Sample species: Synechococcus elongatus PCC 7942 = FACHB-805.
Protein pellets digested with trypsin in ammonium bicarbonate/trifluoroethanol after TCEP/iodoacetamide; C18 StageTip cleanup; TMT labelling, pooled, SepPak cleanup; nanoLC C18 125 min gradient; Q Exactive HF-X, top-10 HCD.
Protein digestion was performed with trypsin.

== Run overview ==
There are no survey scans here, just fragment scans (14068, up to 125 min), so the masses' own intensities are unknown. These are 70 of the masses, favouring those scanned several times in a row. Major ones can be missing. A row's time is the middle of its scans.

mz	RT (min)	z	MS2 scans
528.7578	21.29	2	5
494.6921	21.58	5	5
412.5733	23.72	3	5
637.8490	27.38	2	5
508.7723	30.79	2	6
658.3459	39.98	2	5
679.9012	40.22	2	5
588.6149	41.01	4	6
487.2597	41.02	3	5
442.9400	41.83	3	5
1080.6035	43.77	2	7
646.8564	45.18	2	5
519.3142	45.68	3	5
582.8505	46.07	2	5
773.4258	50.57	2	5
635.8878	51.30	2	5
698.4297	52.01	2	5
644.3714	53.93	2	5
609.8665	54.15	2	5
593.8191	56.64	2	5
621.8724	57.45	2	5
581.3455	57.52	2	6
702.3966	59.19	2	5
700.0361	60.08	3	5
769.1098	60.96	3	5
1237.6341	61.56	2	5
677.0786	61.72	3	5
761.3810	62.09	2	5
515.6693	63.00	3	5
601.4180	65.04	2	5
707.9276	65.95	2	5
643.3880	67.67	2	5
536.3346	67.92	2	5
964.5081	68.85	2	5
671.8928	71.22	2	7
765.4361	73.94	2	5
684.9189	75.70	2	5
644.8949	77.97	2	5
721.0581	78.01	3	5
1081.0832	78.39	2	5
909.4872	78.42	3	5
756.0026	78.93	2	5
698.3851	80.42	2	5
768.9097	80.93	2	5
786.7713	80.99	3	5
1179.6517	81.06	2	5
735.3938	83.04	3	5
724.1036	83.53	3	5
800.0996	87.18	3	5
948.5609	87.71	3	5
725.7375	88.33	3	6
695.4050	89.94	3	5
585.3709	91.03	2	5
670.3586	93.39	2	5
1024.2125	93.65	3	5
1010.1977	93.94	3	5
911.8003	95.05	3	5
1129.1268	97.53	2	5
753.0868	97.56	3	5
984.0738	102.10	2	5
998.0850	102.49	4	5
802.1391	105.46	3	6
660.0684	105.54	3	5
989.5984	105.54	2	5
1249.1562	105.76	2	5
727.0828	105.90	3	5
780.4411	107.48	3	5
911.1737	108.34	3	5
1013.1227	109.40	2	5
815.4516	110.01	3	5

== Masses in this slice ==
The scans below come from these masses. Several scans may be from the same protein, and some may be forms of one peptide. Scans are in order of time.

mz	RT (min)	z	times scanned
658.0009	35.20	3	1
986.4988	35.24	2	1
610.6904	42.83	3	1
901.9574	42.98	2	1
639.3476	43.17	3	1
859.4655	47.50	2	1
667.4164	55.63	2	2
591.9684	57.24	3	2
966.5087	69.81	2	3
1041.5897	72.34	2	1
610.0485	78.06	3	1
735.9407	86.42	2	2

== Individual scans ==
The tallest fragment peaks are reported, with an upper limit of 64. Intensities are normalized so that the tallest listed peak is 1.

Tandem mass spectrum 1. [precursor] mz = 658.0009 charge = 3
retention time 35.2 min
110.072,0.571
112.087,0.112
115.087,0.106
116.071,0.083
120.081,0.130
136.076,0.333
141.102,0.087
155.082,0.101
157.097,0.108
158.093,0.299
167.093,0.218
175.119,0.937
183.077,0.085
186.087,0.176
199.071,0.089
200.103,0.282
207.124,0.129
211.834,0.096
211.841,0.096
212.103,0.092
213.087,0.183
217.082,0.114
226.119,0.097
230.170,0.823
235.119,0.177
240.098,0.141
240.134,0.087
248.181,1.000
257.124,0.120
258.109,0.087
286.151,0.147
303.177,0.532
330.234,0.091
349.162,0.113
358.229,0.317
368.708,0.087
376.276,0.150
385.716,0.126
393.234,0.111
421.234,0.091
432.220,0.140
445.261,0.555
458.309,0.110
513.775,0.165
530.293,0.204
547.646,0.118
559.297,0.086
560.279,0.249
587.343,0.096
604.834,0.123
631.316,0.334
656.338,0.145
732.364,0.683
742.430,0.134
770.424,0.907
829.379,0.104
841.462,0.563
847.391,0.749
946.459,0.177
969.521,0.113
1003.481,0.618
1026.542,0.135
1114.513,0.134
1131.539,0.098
Peaks accounted for:
m/z 112.09: R-NH3 immonium
m/z 157.10: GV internal
m/z 158.09: y1-NH3
m/z 175.12: y1
m/z 186.09: QG internal
m/z 199.07: DT-H2O internal
m/z 200.10: AQ internal
m/z 213.09: PD internal
m/z 217.08: DT internal
m/z 230.17: intact tag
m/z 240.10: QE-H2O internal
m/z 257.12: AQG internal
m/z 258.11: QE internal
m/z 286.15: y2-NH3
m/z 303.18: y2
m/z 330.23: a1
m/z 358.23: b1
m/z 432.22: y3
m/z 445.26: b2
m/z 560.28: y4
m/z 631.32: y5
m/z 732.36: y6
m/z 742.43: a5
m/z 770.42: b5
m/z 829.38: y7-H2O
m/z 841.46: b6
m/z 847.39: y7
m/z 946.46: y8
m/z 969.52: b7
m/z 1003.48: y9
m/z 1026.54: b8
m/z 1114.51: y10-NH3
m/z 1131.54: y10
Potential peptides:
  [TMT6plex]-QSPDIAQGVDTAQEQR | 99%

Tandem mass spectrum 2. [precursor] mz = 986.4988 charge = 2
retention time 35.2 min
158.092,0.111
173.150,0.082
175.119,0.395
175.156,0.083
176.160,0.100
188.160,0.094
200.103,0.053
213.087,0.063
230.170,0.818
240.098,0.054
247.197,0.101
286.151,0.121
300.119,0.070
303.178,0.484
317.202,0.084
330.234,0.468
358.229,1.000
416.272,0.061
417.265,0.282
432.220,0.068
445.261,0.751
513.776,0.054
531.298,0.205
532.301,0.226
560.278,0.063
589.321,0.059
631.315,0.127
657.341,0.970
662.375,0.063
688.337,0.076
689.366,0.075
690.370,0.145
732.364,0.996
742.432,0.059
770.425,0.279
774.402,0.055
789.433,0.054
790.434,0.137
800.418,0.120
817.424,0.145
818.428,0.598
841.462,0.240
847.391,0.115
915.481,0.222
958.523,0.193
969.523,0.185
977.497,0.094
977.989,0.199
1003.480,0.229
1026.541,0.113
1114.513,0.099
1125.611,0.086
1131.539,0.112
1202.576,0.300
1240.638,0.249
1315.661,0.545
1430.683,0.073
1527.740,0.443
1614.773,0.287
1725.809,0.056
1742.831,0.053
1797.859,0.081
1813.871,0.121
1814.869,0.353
Same neutral mass as scan 1, at another charge and at about the same time. Recurring here: scan 1's y2, y3, y4, y5, y6, y7, y9 and y10.
Peaks accounted for:
m/z 158.09: y1-NH3
m/z 175.12: y1
m/z 200.10: AQ internal
m/z 213.09: PD internal
m/z 230.17: intact tag
m/z 286.15: y2-NH3
m/z 300.12: SPD internal
m/z 303.18: y2
m/z 330.23: a1
m/z 358.23: b1
m/z 417.27: a2
m/z 432.22: y3
m/z 445.26: b2
m/z 560.28: y4
m/z 631.32: y5
m/z 657.34: b4
m/z 732.36: y6
m/z 742.43: a5
m/z 770.43: b5
m/z 841.46: b6
m/z 847.39: y7
m/z 969.52: b7
m/z 977.50: precursor-H2O++
m/z 977.99: precursor-NH3++
m/z 1003.48: y9
m/z 1026.54: b8
m/z 1114.51: y10-NH3
m/z 1125.61: b9
m/z 1131.54: y10
m/z 1202.58: y11
m/z 1240.64: b10
m/z 1315.66: y12
m/z 1430.68: y13
m/z 1527.74: y14
m/z 1614.77: y15
Potential peptides:
  [TMT6plex]-QSPDIAQGVDTAQEQR | 99%

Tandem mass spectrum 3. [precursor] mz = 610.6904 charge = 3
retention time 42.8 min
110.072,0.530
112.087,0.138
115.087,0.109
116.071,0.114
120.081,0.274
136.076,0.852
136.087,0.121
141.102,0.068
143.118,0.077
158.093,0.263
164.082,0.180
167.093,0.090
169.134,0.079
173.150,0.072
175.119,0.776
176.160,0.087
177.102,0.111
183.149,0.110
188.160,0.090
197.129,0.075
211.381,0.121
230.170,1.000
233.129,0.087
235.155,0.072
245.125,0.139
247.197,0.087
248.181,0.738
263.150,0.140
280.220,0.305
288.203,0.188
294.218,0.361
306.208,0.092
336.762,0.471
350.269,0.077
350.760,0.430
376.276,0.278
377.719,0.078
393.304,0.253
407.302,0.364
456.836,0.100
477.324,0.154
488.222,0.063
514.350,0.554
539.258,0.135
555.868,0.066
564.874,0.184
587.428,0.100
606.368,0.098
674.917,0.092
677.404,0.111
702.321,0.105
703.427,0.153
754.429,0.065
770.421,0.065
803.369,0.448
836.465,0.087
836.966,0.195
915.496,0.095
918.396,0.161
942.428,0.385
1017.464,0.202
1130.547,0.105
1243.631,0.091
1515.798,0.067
Peaks accounted for:
m/z 112.09: R-NH3 immonium
m/z 136.08: Y immonium
m/z 158.09: y1-NH3
m/z 175.12: y1
m/z 230.17: intact tag
m/z 245.13: y2-NH3
m/z 294.22: b1++
m/z 350.76: b2++
m/z 407.30: b3++
m/z 456.84: b4++
m/z 514.35: b5++
m/z 539.26: y5
m/z 555.87: b6-H2O++
m/z 564.87: b6++
m/z 587.43: b1
m/z 674.92: b8++
m/z 702.32: y6
m/z 703.43: b9++
m/z 803.37: y7
m/z 918.40: y8
m/z 1017.46: y9
m/z 1130.55: y10
m/z 1243.63: y11
Potential peptides:
  [TMT6plex]-K[TMT6plex]IIVDTYGGYSR | 99%

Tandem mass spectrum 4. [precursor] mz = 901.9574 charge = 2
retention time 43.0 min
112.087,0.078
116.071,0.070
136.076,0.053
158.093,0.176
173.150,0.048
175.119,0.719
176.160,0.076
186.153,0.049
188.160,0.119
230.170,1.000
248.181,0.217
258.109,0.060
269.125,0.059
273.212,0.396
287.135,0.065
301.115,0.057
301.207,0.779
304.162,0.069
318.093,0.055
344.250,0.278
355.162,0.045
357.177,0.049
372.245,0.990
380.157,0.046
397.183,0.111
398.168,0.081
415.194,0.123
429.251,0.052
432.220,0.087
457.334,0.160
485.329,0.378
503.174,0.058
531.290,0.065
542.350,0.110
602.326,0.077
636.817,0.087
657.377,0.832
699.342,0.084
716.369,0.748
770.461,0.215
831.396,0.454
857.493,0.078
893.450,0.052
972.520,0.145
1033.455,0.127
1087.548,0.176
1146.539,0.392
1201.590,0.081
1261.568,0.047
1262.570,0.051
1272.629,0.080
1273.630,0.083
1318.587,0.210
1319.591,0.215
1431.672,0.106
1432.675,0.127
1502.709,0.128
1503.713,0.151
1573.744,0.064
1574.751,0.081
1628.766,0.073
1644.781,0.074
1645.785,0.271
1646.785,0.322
Peaks accounted for:
m/z 112.09: R-NH3 immonium
m/z 158.09: y1-NH3
m/z 175.12: y1
m/z 230.17: intact tag
m/z 258.11: QE internal
m/z 273.21: a1
m/z 287.14: y2-NH3
m/z 301.12: DNA internal
m/z 301.21: b1
m/z 304.16: y2
m/z 318.09: SDD internal
m/z 344.25: a2
m/z 357.18: VQE internal
m/z 372.25: b2
m/z 415.19: y3-NH3
m/z 432.22: y3
m/z 457.33: a3
m/z 485.33: b3
m/z 531.29: y4
m/z 542.35: b4
m/z 602.33: y5
m/z 657.38: b5
m/z 699.34: y6-NH3
m/z 716.37: y6
m/z 770.46: b6
m/z 831.40: y7
m/z 857.49: b7
m/z 893.45: precursor-NH3++
m/z 972.52: b8
m/z 1033.46: y9
m/z 1087.55: b9
m/z 1146.54: y10
m/z 1201.59: b10
m/z 1261.57: y11
m/z 1262.57: y11 M+1
m/z 1272.63: b11
m/z 1273.63: b11 M+1
m/z 1318.59: y12
m/z 1319.59: y12 M+1
m/z 1431.67: y13
m/z 1432.68: y13 M+1
m/z 1502.71: y14
m/z 1503.71: y14 M+1
Potential peptides:
  [TMT6plex]-AAIGDISDDNAVQER | 99%

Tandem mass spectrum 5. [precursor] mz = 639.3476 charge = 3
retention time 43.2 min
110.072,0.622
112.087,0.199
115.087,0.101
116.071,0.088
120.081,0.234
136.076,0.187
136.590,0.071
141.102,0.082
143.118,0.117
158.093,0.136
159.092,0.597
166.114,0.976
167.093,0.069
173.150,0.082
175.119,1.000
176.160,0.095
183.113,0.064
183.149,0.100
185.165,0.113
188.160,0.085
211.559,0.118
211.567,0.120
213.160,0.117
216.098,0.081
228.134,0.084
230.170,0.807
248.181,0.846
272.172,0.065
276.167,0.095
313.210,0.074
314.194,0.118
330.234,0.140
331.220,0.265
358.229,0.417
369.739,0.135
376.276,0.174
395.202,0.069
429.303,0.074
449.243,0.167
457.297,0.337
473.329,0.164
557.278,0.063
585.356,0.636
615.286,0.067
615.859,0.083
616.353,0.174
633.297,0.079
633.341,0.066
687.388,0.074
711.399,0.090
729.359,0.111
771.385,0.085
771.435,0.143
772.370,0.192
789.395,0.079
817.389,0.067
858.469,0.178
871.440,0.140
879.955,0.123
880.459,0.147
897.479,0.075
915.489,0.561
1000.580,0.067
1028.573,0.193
Peaks accounted for:
m/z 112.09: R-NH3 immonium
m/z 158.09: y1-NH3
m/z 159.09: W immonium
m/z 166.11: y2++
m/z 175.12: y1
m/z 185.17: IV-CO internal
m/z 213.16: IV internal
m/z 216.10: SQ internal
m/z 228.13: VQ internal
m/z 230.17: intact tag
m/z 313.21: y2-H2O
m/z 314.19: y2-NH3
m/z 330.23: a1
m/z 331.22: y2
m/z 358.23: b1
m/z 395.20: y7++
m/z 429.30: a2
m/z 457.30: b2
m/z 557.28: y5-NH3
m/z 585.36: b3
m/z 633.34: precursor-H2O+++
m/z 771.39: y7-H2O
m/z 771.44: b4
m/z 772.37: y7-NH3
m/z 789.40: y7
m/z 858.47: b5
m/z 871.44: y8-NH3
m/z 897.48: b6-H2O
m/z 915.49: b6
m/z 1000.58: a7
m/z 1028.57: b7
Potential peptides:
  [TMT6plex]-QVQWSGIVSQAGDRR | 99%

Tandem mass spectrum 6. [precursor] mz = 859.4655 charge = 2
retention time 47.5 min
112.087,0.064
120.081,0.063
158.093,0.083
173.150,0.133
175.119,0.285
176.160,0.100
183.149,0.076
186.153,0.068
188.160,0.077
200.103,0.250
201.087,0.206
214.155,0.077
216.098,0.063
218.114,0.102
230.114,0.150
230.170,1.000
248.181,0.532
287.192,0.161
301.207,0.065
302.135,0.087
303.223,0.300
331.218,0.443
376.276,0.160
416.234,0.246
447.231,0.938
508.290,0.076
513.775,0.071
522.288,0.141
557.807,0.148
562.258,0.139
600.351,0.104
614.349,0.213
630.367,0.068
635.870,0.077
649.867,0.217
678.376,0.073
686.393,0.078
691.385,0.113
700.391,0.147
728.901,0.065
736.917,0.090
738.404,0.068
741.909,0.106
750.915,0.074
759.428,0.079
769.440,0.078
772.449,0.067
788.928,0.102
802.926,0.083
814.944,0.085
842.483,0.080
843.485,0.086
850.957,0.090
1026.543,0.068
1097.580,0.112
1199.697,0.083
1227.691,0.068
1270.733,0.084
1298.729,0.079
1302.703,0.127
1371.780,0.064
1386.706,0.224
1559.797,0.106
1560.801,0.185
Peaks accounted for:
m/z 112.09: R-NH3 immonium
m/z 200.10: y2-H2O
m/z 201.09: y2-NH3
m/z 218.11: y2
m/z 230.17: intact tag
m/z 301.21: b1
m/z 302.14: y3-NH3
m/z 416.23: b2
m/z 513.78: b7-NH3++
m/z 522.29: b7++
m/z 557.81: b8++
m/z 614.35: b9++
m/z 630.37: b4
m/z 649.87: b10++
m/z 691.39: b11-H2O++
m/z 700.39: b11++
m/z 741.91: b12-H2O++
m/z 750.92: b12++
m/z 769.44: b5-NH3
m/z 814.94: b13++
m/z 850.96: precursor-NH3++
m/z 1026.54: b7-NH3
m/z 1097.58: b8-NH3
m/z 1199.70: a9
m/z 1227.69: b9
m/z 1270.73: a10
m/z 1298.73: b10
m/z 1302.70: y12
Potential peptides:
  [TMT6plex]-ADTLRQEALATTQA | 99%

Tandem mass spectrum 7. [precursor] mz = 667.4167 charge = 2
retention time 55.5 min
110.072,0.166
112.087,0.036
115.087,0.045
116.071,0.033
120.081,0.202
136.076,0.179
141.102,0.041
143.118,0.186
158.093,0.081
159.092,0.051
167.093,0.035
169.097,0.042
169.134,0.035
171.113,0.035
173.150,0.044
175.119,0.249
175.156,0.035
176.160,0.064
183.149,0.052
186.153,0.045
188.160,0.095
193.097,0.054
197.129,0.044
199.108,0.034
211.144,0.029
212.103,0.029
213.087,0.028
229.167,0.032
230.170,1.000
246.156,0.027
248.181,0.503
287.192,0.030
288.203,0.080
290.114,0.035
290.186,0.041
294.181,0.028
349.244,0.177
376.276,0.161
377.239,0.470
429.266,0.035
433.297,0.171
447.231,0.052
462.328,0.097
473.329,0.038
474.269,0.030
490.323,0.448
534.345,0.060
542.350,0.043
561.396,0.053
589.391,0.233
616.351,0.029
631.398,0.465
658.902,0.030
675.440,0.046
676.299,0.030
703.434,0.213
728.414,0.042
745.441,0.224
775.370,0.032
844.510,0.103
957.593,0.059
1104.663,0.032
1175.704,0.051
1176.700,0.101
Peaks accounted for:
m/z 120.08: F immonium
m/z 171.11: PT-CO internal
m/z 199.11: PT internal
m/z 212.10: NP internal
m/z 230.17: intact tag
m/z 349.24: a1
m/z 376.28: y1
m/z 377.24: b1
m/z 433.30: y2
m/z 462.33: a2
m/z 490.32: b2
m/z 534.35: y3
m/z 561.40: a3
m/z 589.39: b3
m/z 631.40: y4
m/z 658.90: precursor-NH3++
m/z 675.44: a4
m/z 703.43: b4
m/z 728.41: y5-NH3
m/z 745.44: y5
m/z 844.51: y6
m/z 957.59: y7
Potential peptides:
  [TMT6plex]-FLVNPTGK[TMT6plex] | 99%

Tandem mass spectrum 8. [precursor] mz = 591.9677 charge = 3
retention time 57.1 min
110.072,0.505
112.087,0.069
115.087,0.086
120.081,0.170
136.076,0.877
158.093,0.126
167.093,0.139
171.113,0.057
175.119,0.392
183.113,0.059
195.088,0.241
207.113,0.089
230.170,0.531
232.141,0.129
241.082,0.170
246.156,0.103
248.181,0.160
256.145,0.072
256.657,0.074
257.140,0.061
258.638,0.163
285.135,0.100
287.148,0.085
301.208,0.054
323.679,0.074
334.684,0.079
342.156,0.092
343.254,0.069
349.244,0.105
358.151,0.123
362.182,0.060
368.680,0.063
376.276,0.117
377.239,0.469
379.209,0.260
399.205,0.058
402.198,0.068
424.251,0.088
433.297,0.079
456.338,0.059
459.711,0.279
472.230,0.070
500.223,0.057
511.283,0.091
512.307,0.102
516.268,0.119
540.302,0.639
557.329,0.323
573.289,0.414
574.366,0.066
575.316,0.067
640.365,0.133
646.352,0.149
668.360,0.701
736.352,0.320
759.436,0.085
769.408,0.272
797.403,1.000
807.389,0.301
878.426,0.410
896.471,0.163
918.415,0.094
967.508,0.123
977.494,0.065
Peaks accounted for:
m/z 110.07: H immonium
m/z 112.09: R-NH3 immonium
m/z 120.08: F immonium
m/z 136.08: Y immonium
m/z 158.09: y1-NH3
m/z 167.09: GH-CO internal
m/z 171.11: VA internal
m/z 175.12: y1
m/z 195.09: GH internal
m/z 230.17: intact tag
m/z 232.14: y2
m/z 257.14: HF-CO internal
m/z 258.64: y4++
m/z 285.14: HF internal
m/z 287.15: y5++
m/z 342.16: GHF internal
m/z 349.24: a1
m/z 358.15: YGH internal
m/z 362.18: y3-NH3
m/z 368.68: y6++
m/z 377.24: b1
m/z 379.21: y3
m/z 512.31: a2
m/z 516.27: y4
m/z 540.30: b2
m/z 573.29: y5
m/z 640.37: a3
m/z 668.36: b3
m/z 736.35: y6
m/z 769.41: a4
m/z 797.40: b4
m/z 807.39: y7
m/z 878.43: y8
m/z 896.47: b5
m/z 967.51: b6
m/z 977.49: y9
Potential peptides:
  [TMT6plex]-FYQEVAAYGHFGR | 99%
Probably mixed in: [TMT6plex]-GHSYEDVLASIEAR, charge 3, m/z 592.64; its peaks: y2 246.16, b2 424.25, b3 511.28, y5 575.32, y6 646.35, y7 759.44, b6 918.42

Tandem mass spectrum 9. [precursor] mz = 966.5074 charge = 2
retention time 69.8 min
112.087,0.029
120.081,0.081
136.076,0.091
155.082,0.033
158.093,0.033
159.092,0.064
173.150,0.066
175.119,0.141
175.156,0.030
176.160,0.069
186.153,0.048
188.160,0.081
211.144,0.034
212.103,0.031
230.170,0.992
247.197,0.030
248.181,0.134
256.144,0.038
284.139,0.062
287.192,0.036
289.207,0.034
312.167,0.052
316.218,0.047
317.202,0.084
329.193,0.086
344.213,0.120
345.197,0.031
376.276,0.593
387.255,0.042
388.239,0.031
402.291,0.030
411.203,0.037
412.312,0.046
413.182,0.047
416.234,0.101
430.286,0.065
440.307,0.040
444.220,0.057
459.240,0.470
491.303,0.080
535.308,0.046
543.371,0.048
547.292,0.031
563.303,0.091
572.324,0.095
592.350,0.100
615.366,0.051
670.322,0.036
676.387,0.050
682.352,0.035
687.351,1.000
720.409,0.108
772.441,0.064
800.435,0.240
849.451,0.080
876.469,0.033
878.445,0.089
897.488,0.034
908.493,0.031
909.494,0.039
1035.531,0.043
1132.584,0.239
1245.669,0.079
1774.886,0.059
Peaks accounted for:
m/z 159.09: W immonium
m/z 211.14: LP internal
m/z 230.17: intact tag
m/z 256.14: PW-CO internal
m/z 284.14: PW internal
m/z 316.22: a1
m/z 344.21: b1
m/z 376.28: y1
m/z 413.18: PWE internal
m/z 459.24: b2
m/z 491.30: y2
m/z 572.32: b3
m/z 592.35: y3
m/z 670.32: b4-NH3
m/z 687.35: b4
m/z 720.41: y4
m/z 772.44: a5
m/z 800.44: b5
m/z 849.45: y5
m/z 897.49: b6
m/z 1035.53: y6
m/z 1132.58: y7
m/z 1245.67: y8
Potential peptides:
  [TMT6plex]-NDLDLPWEQTDK[TMT6plex] | 99%

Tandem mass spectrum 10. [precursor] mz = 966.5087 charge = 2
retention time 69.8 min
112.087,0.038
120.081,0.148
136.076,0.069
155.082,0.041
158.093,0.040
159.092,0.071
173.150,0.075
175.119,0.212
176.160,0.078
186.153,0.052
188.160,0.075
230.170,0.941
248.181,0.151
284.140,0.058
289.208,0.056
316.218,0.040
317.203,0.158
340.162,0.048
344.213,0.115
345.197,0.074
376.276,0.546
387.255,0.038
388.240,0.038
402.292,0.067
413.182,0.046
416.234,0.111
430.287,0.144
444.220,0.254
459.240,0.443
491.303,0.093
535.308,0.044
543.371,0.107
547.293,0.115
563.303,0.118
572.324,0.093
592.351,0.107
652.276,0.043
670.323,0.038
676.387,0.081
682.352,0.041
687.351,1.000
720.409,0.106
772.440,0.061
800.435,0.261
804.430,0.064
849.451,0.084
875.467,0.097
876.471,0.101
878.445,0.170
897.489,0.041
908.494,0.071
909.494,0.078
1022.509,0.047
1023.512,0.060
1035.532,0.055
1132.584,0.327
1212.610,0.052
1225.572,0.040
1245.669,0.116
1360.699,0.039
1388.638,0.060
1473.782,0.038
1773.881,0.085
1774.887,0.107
The same precursor as scan 9 and at about the same time. Recurring here: scan 9's y1, y2, y3, y4, y5, y6, y7 and y8.
Peaks accounted for:
m/z 159.09: W immonium
m/z 230.17: intact tag
m/z 284.14: PW internal
m/z 316.22: a1
m/z 344.21: b1
m/z 376.28: y1
m/z 413.18: PWE internal
m/z 459.24: b2
m/z 491.30: y2
m/z 572.32: b3
m/z 592.35: y3
m/z 670.32: b4-NH3
m/z 687.35: b4
m/z 720.41: y4
m/z 772.44: a5
m/z 800.44: b5
m/z 849.45: y5
m/z 897.49: b6
m/z 1035.53: y6
m/z 1132.58: y7
m/z 1212.61: b8
m/z 1245.67: y8
m/z 1360.70: y9
m/z 1473.78: y10
Potential peptides:
  [TMT6plex]-NDLDLPWEQTDK[TMT6plex] | 99%

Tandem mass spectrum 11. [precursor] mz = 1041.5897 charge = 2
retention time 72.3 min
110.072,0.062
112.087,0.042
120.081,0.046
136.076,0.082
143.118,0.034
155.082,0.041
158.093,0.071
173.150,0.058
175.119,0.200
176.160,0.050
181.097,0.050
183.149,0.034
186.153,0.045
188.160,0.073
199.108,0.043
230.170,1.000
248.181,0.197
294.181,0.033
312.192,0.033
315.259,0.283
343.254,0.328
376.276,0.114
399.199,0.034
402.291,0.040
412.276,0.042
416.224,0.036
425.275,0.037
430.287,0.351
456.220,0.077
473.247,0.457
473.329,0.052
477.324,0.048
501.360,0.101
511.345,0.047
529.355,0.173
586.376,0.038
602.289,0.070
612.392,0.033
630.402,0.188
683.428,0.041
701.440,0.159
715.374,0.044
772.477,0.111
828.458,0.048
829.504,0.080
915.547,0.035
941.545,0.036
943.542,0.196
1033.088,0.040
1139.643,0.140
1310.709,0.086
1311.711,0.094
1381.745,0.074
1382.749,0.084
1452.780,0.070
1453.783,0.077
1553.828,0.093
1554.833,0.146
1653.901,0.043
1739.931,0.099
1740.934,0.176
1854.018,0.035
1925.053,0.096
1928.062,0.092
Peaks accounted for:
m/z 112.09: R-NH3 immonium
m/z 155.08: GP internal
m/z 158.09: y1-NH3
m/z 175.12: y1
m/z 181.10: PT-H2O internal
m/z 199.11: PT internal
m/z 230.17: intact tag
m/z 294.18: PTL-H2O internal
m/z 312.19: PTL internal
m/z 315.26: a1
m/z 343.25: b1
m/z 399.20: y4-NH3
m/z 402.29: a2
m/z 412.28: b2-H2O
m/z 416.22: y4
m/z 425.28: PTLL internal
m/z 430.29: b2
m/z 456.22: y5-NH3
m/z 473.25: y5
m/z 501.36: a3
m/z 511.35: b3-H2O
m/z 529.36: b3
m/z 602.29: y6
m/z 612.39: b4-H2O
m/z 630.40: b4
m/z 683.43: b5-H2O
m/z 701.44: b5
m/z 715.37: y7
m/z 772.48: b6
m/z 828.46: y8
m/z 829.50: b7
m/z 915.55: a8
m/z 941.55: y9
m/z 943.54: b8
m/z 1033.09: precursor-NH3++
m/z 1139.64: y11
m/z 1310.71: y13
m/z 1311.71: y13 M+1
m/z 1381.75: y14
m/z 1382.75: y14 M+1
m/z 1452.78: y15
m/z 1453.78: y15 M+1
m/z 1553.83: y16
m/z 1554.83: y16 M+1
m/z 1739.93: y18
m/z 1740.93: y18 M+1
Potential peptides:
  [TMT6plex]-ISVTAAGNPTLLIEGPSGR | 99%

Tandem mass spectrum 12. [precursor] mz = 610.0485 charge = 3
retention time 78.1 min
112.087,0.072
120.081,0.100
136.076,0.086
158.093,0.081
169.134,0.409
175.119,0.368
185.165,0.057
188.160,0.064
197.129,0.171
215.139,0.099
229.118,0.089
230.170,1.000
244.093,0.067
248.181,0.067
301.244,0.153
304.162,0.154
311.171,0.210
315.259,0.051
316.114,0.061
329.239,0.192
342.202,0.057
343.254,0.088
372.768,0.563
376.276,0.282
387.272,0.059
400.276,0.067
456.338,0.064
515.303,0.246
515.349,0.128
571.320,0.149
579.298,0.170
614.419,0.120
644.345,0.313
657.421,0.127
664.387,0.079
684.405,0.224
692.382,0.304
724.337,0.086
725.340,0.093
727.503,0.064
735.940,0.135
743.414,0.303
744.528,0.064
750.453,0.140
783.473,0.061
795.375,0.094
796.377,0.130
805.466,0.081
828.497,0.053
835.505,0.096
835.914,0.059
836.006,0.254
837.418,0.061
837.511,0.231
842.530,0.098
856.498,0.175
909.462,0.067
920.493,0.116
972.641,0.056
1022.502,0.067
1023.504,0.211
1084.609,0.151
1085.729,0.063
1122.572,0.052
Peaks accounted for:
m/z 112.09: R-NH3 immonium
m/z 230.17: intact tag
m/z 301.24: a1
m/z 316.11: ADE internal
m/z 329.24: b1
m/z 342.20: EVL internal
m/z 372.77: y4++
m/z 376.28: y1
m/z 400.28: b2
m/z 515.30: b3
m/z 515.35: y2-NH3
m/z 614.42: y3-NH3
m/z 644.35: b4
m/z 657.42: y9++
m/z 727.50: y4-NH3
m/z 743.41: b5
m/z 744.53: y4
m/z 750.45: y11++
m/z 828.50: a6
m/z 842.53: y5-NH3
m/z 856.50: b6
m/z 972.64: y6
m/z 1084.61: b8
m/z 1085.73: y7
Potential peptides:
  [TMT6plex]-VADEVLLDLVRK[TMT6plex] | 99%
Probably mixed in: [TMT6plex]-EYGLIDQVIAERPV, charge 3, m/z 611.01; its peaks: y2 215.14, y5 571.32, b3 579.30, y6 684.41, b4 692.38, y7 783.47, b5 805.47, b6 920.49

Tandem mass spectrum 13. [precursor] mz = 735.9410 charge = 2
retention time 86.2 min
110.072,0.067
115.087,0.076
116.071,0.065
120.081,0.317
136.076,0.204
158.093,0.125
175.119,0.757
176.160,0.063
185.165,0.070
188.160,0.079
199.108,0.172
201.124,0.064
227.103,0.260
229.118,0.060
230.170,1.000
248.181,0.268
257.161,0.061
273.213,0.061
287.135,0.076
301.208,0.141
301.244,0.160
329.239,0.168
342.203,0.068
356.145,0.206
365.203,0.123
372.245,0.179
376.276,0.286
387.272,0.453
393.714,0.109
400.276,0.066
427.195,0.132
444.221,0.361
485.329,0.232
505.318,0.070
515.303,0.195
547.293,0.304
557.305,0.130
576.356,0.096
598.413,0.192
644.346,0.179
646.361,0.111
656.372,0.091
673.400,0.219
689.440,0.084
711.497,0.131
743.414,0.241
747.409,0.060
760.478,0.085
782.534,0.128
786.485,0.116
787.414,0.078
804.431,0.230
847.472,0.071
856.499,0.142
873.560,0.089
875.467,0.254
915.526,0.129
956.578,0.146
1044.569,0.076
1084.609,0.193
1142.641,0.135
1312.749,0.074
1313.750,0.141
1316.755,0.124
Relative to scan 12, the neutral mass is about 357.26 Da lighter. Shared peaks include scan 12's b1, b2, b3, b4, b5, b6 and b8. Shifted by that mass: scan 12's y4 to 387.27 (y3 here).
Peaks accounted for:
m/z 158.09: y1-NH3
m/z 175.12: y1
m/z 230.17: intact tag
m/z 257.16: y2-NH3
m/z 301.24: a1
m/z 329.24: b1
m/z 342.20: EVL internal
m/z 387.27: y3
m/z 400.28: b2
m/z 515.30: b3
m/z 644.35: b4
m/z 743.41: b5
m/z 856.50: b6
m/z 956.58: y8
m/z 1084.61: b8
m/z 1142.64: y10
Potential peptides:
  [TMT6plex]-VADEVLLDLVR | 99%
Probably mixed in: [TMT6plex]-TTDVTGAISDFTADDGSAAEMVIPGDR, charge 4, m/z 736.10; its peaks: y4 444.22, b3 547.29, y5 557.31, b4 646.36, y6 656.37, b5 747.41, y7 787.41, b6 804.43, b7 875.47

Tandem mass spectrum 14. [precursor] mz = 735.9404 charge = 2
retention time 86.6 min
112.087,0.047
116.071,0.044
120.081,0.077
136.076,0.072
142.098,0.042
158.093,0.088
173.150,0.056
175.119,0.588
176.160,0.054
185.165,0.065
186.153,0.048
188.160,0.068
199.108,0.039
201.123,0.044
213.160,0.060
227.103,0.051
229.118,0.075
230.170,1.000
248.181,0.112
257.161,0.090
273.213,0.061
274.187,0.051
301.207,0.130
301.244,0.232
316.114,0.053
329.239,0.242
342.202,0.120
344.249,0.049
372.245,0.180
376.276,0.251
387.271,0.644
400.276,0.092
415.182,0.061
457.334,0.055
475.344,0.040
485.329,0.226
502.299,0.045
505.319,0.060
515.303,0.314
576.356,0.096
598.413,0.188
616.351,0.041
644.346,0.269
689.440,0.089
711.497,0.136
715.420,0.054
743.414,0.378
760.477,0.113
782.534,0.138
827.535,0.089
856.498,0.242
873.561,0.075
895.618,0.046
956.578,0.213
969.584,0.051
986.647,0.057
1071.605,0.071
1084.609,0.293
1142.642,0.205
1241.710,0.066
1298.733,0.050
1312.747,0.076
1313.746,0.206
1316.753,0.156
The same precursor as scan 13 and at about the same time. The peaks in common include that scan's b4, b5, b6, b8, y1, y3, y8 and y10.
Peaks accounted for:
m/z 112.09: R-NH3 immonium
m/z 158.09: y1-NH3
m/z 175.12: y1
m/z 185.17: VL-CO internal
m/z 201.12: EV-CO internal
m/z 213.16: VL internal
m/z 229.12: EV internal
m/z 230.17: intact tag
m/z 257.16: y2-NH3
m/z 274.19: y2
m/z 301.24: a1
m/z 316.11: ADE internal
m/z 329.24: b1
m/z 342.20: EVL internal
m/z 387.27: y3
m/z 400.28: b2
m/z 415.18: ADEV internal
m/z 502.30: y4
m/z 515.30: b3
m/z 616.35: a4
m/z 644.35: b4
m/z 715.42: a5
m/z 743.41: b5
m/z 827.54: y7
m/z 856.50: b6
m/z 956.58: y8
m/z 969.58: b7
m/z 1071.61: y9
m/z 1084.61: b8
m/z 1142.64: y10
Potential peptides:
  [TMT6plex]-VADEVLLDLVR | 99%

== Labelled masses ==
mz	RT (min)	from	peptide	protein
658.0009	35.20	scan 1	[TMT6plex]-QSPDIAQGVDTAQEQR	metK
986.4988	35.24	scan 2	[TMT6plex]-QSPDIAQGVDTAQEQR	metK
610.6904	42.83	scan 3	[TMT6plex]-K[TMT6plex]IIVDTYGGYSR	metK
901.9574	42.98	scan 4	[TMT6plex]-AAIGDISDDNAVQER	metK
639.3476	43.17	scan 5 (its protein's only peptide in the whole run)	[TMT6plex]-QVQWSGIVSQAGDRR	Purine nucleoside phosphorylase (Q31RE1) (rests on one peptide)
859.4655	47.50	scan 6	[TMT6plex]-ADTLRQEALATTQA	metK
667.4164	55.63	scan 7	[TMT6plex]-FLVNPTGK[TMT6plex]	metK
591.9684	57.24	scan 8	[TMT6plex]-FYQEVAAYGHFGR	metK
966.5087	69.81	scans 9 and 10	[TMT6plex]-NDLDLPWEQTDK[TMT6plex]	metK
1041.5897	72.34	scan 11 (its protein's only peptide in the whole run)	[TMT6plex]-ISVTAAGNPTLLIEGPSGR	Synpcc7942_2126 (rests on one peptide)
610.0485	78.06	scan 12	[TMT6plex]-VADEVLLDLVRK[TMT6plex]	metK
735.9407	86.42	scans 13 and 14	[TMT6plex]-VADEVLLDLVR	metK

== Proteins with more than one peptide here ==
- Scans 1, 2, 3, 4, 6, 7, 8, 9, 10, 12, 13 and 14: 9 peptides of S-adenosylmethionine synthase (metK, Q31KC6). These scans cover residues 100-115, 203-217, 244-251, 267-278, 342-353 and 379-417 of its 417 residues.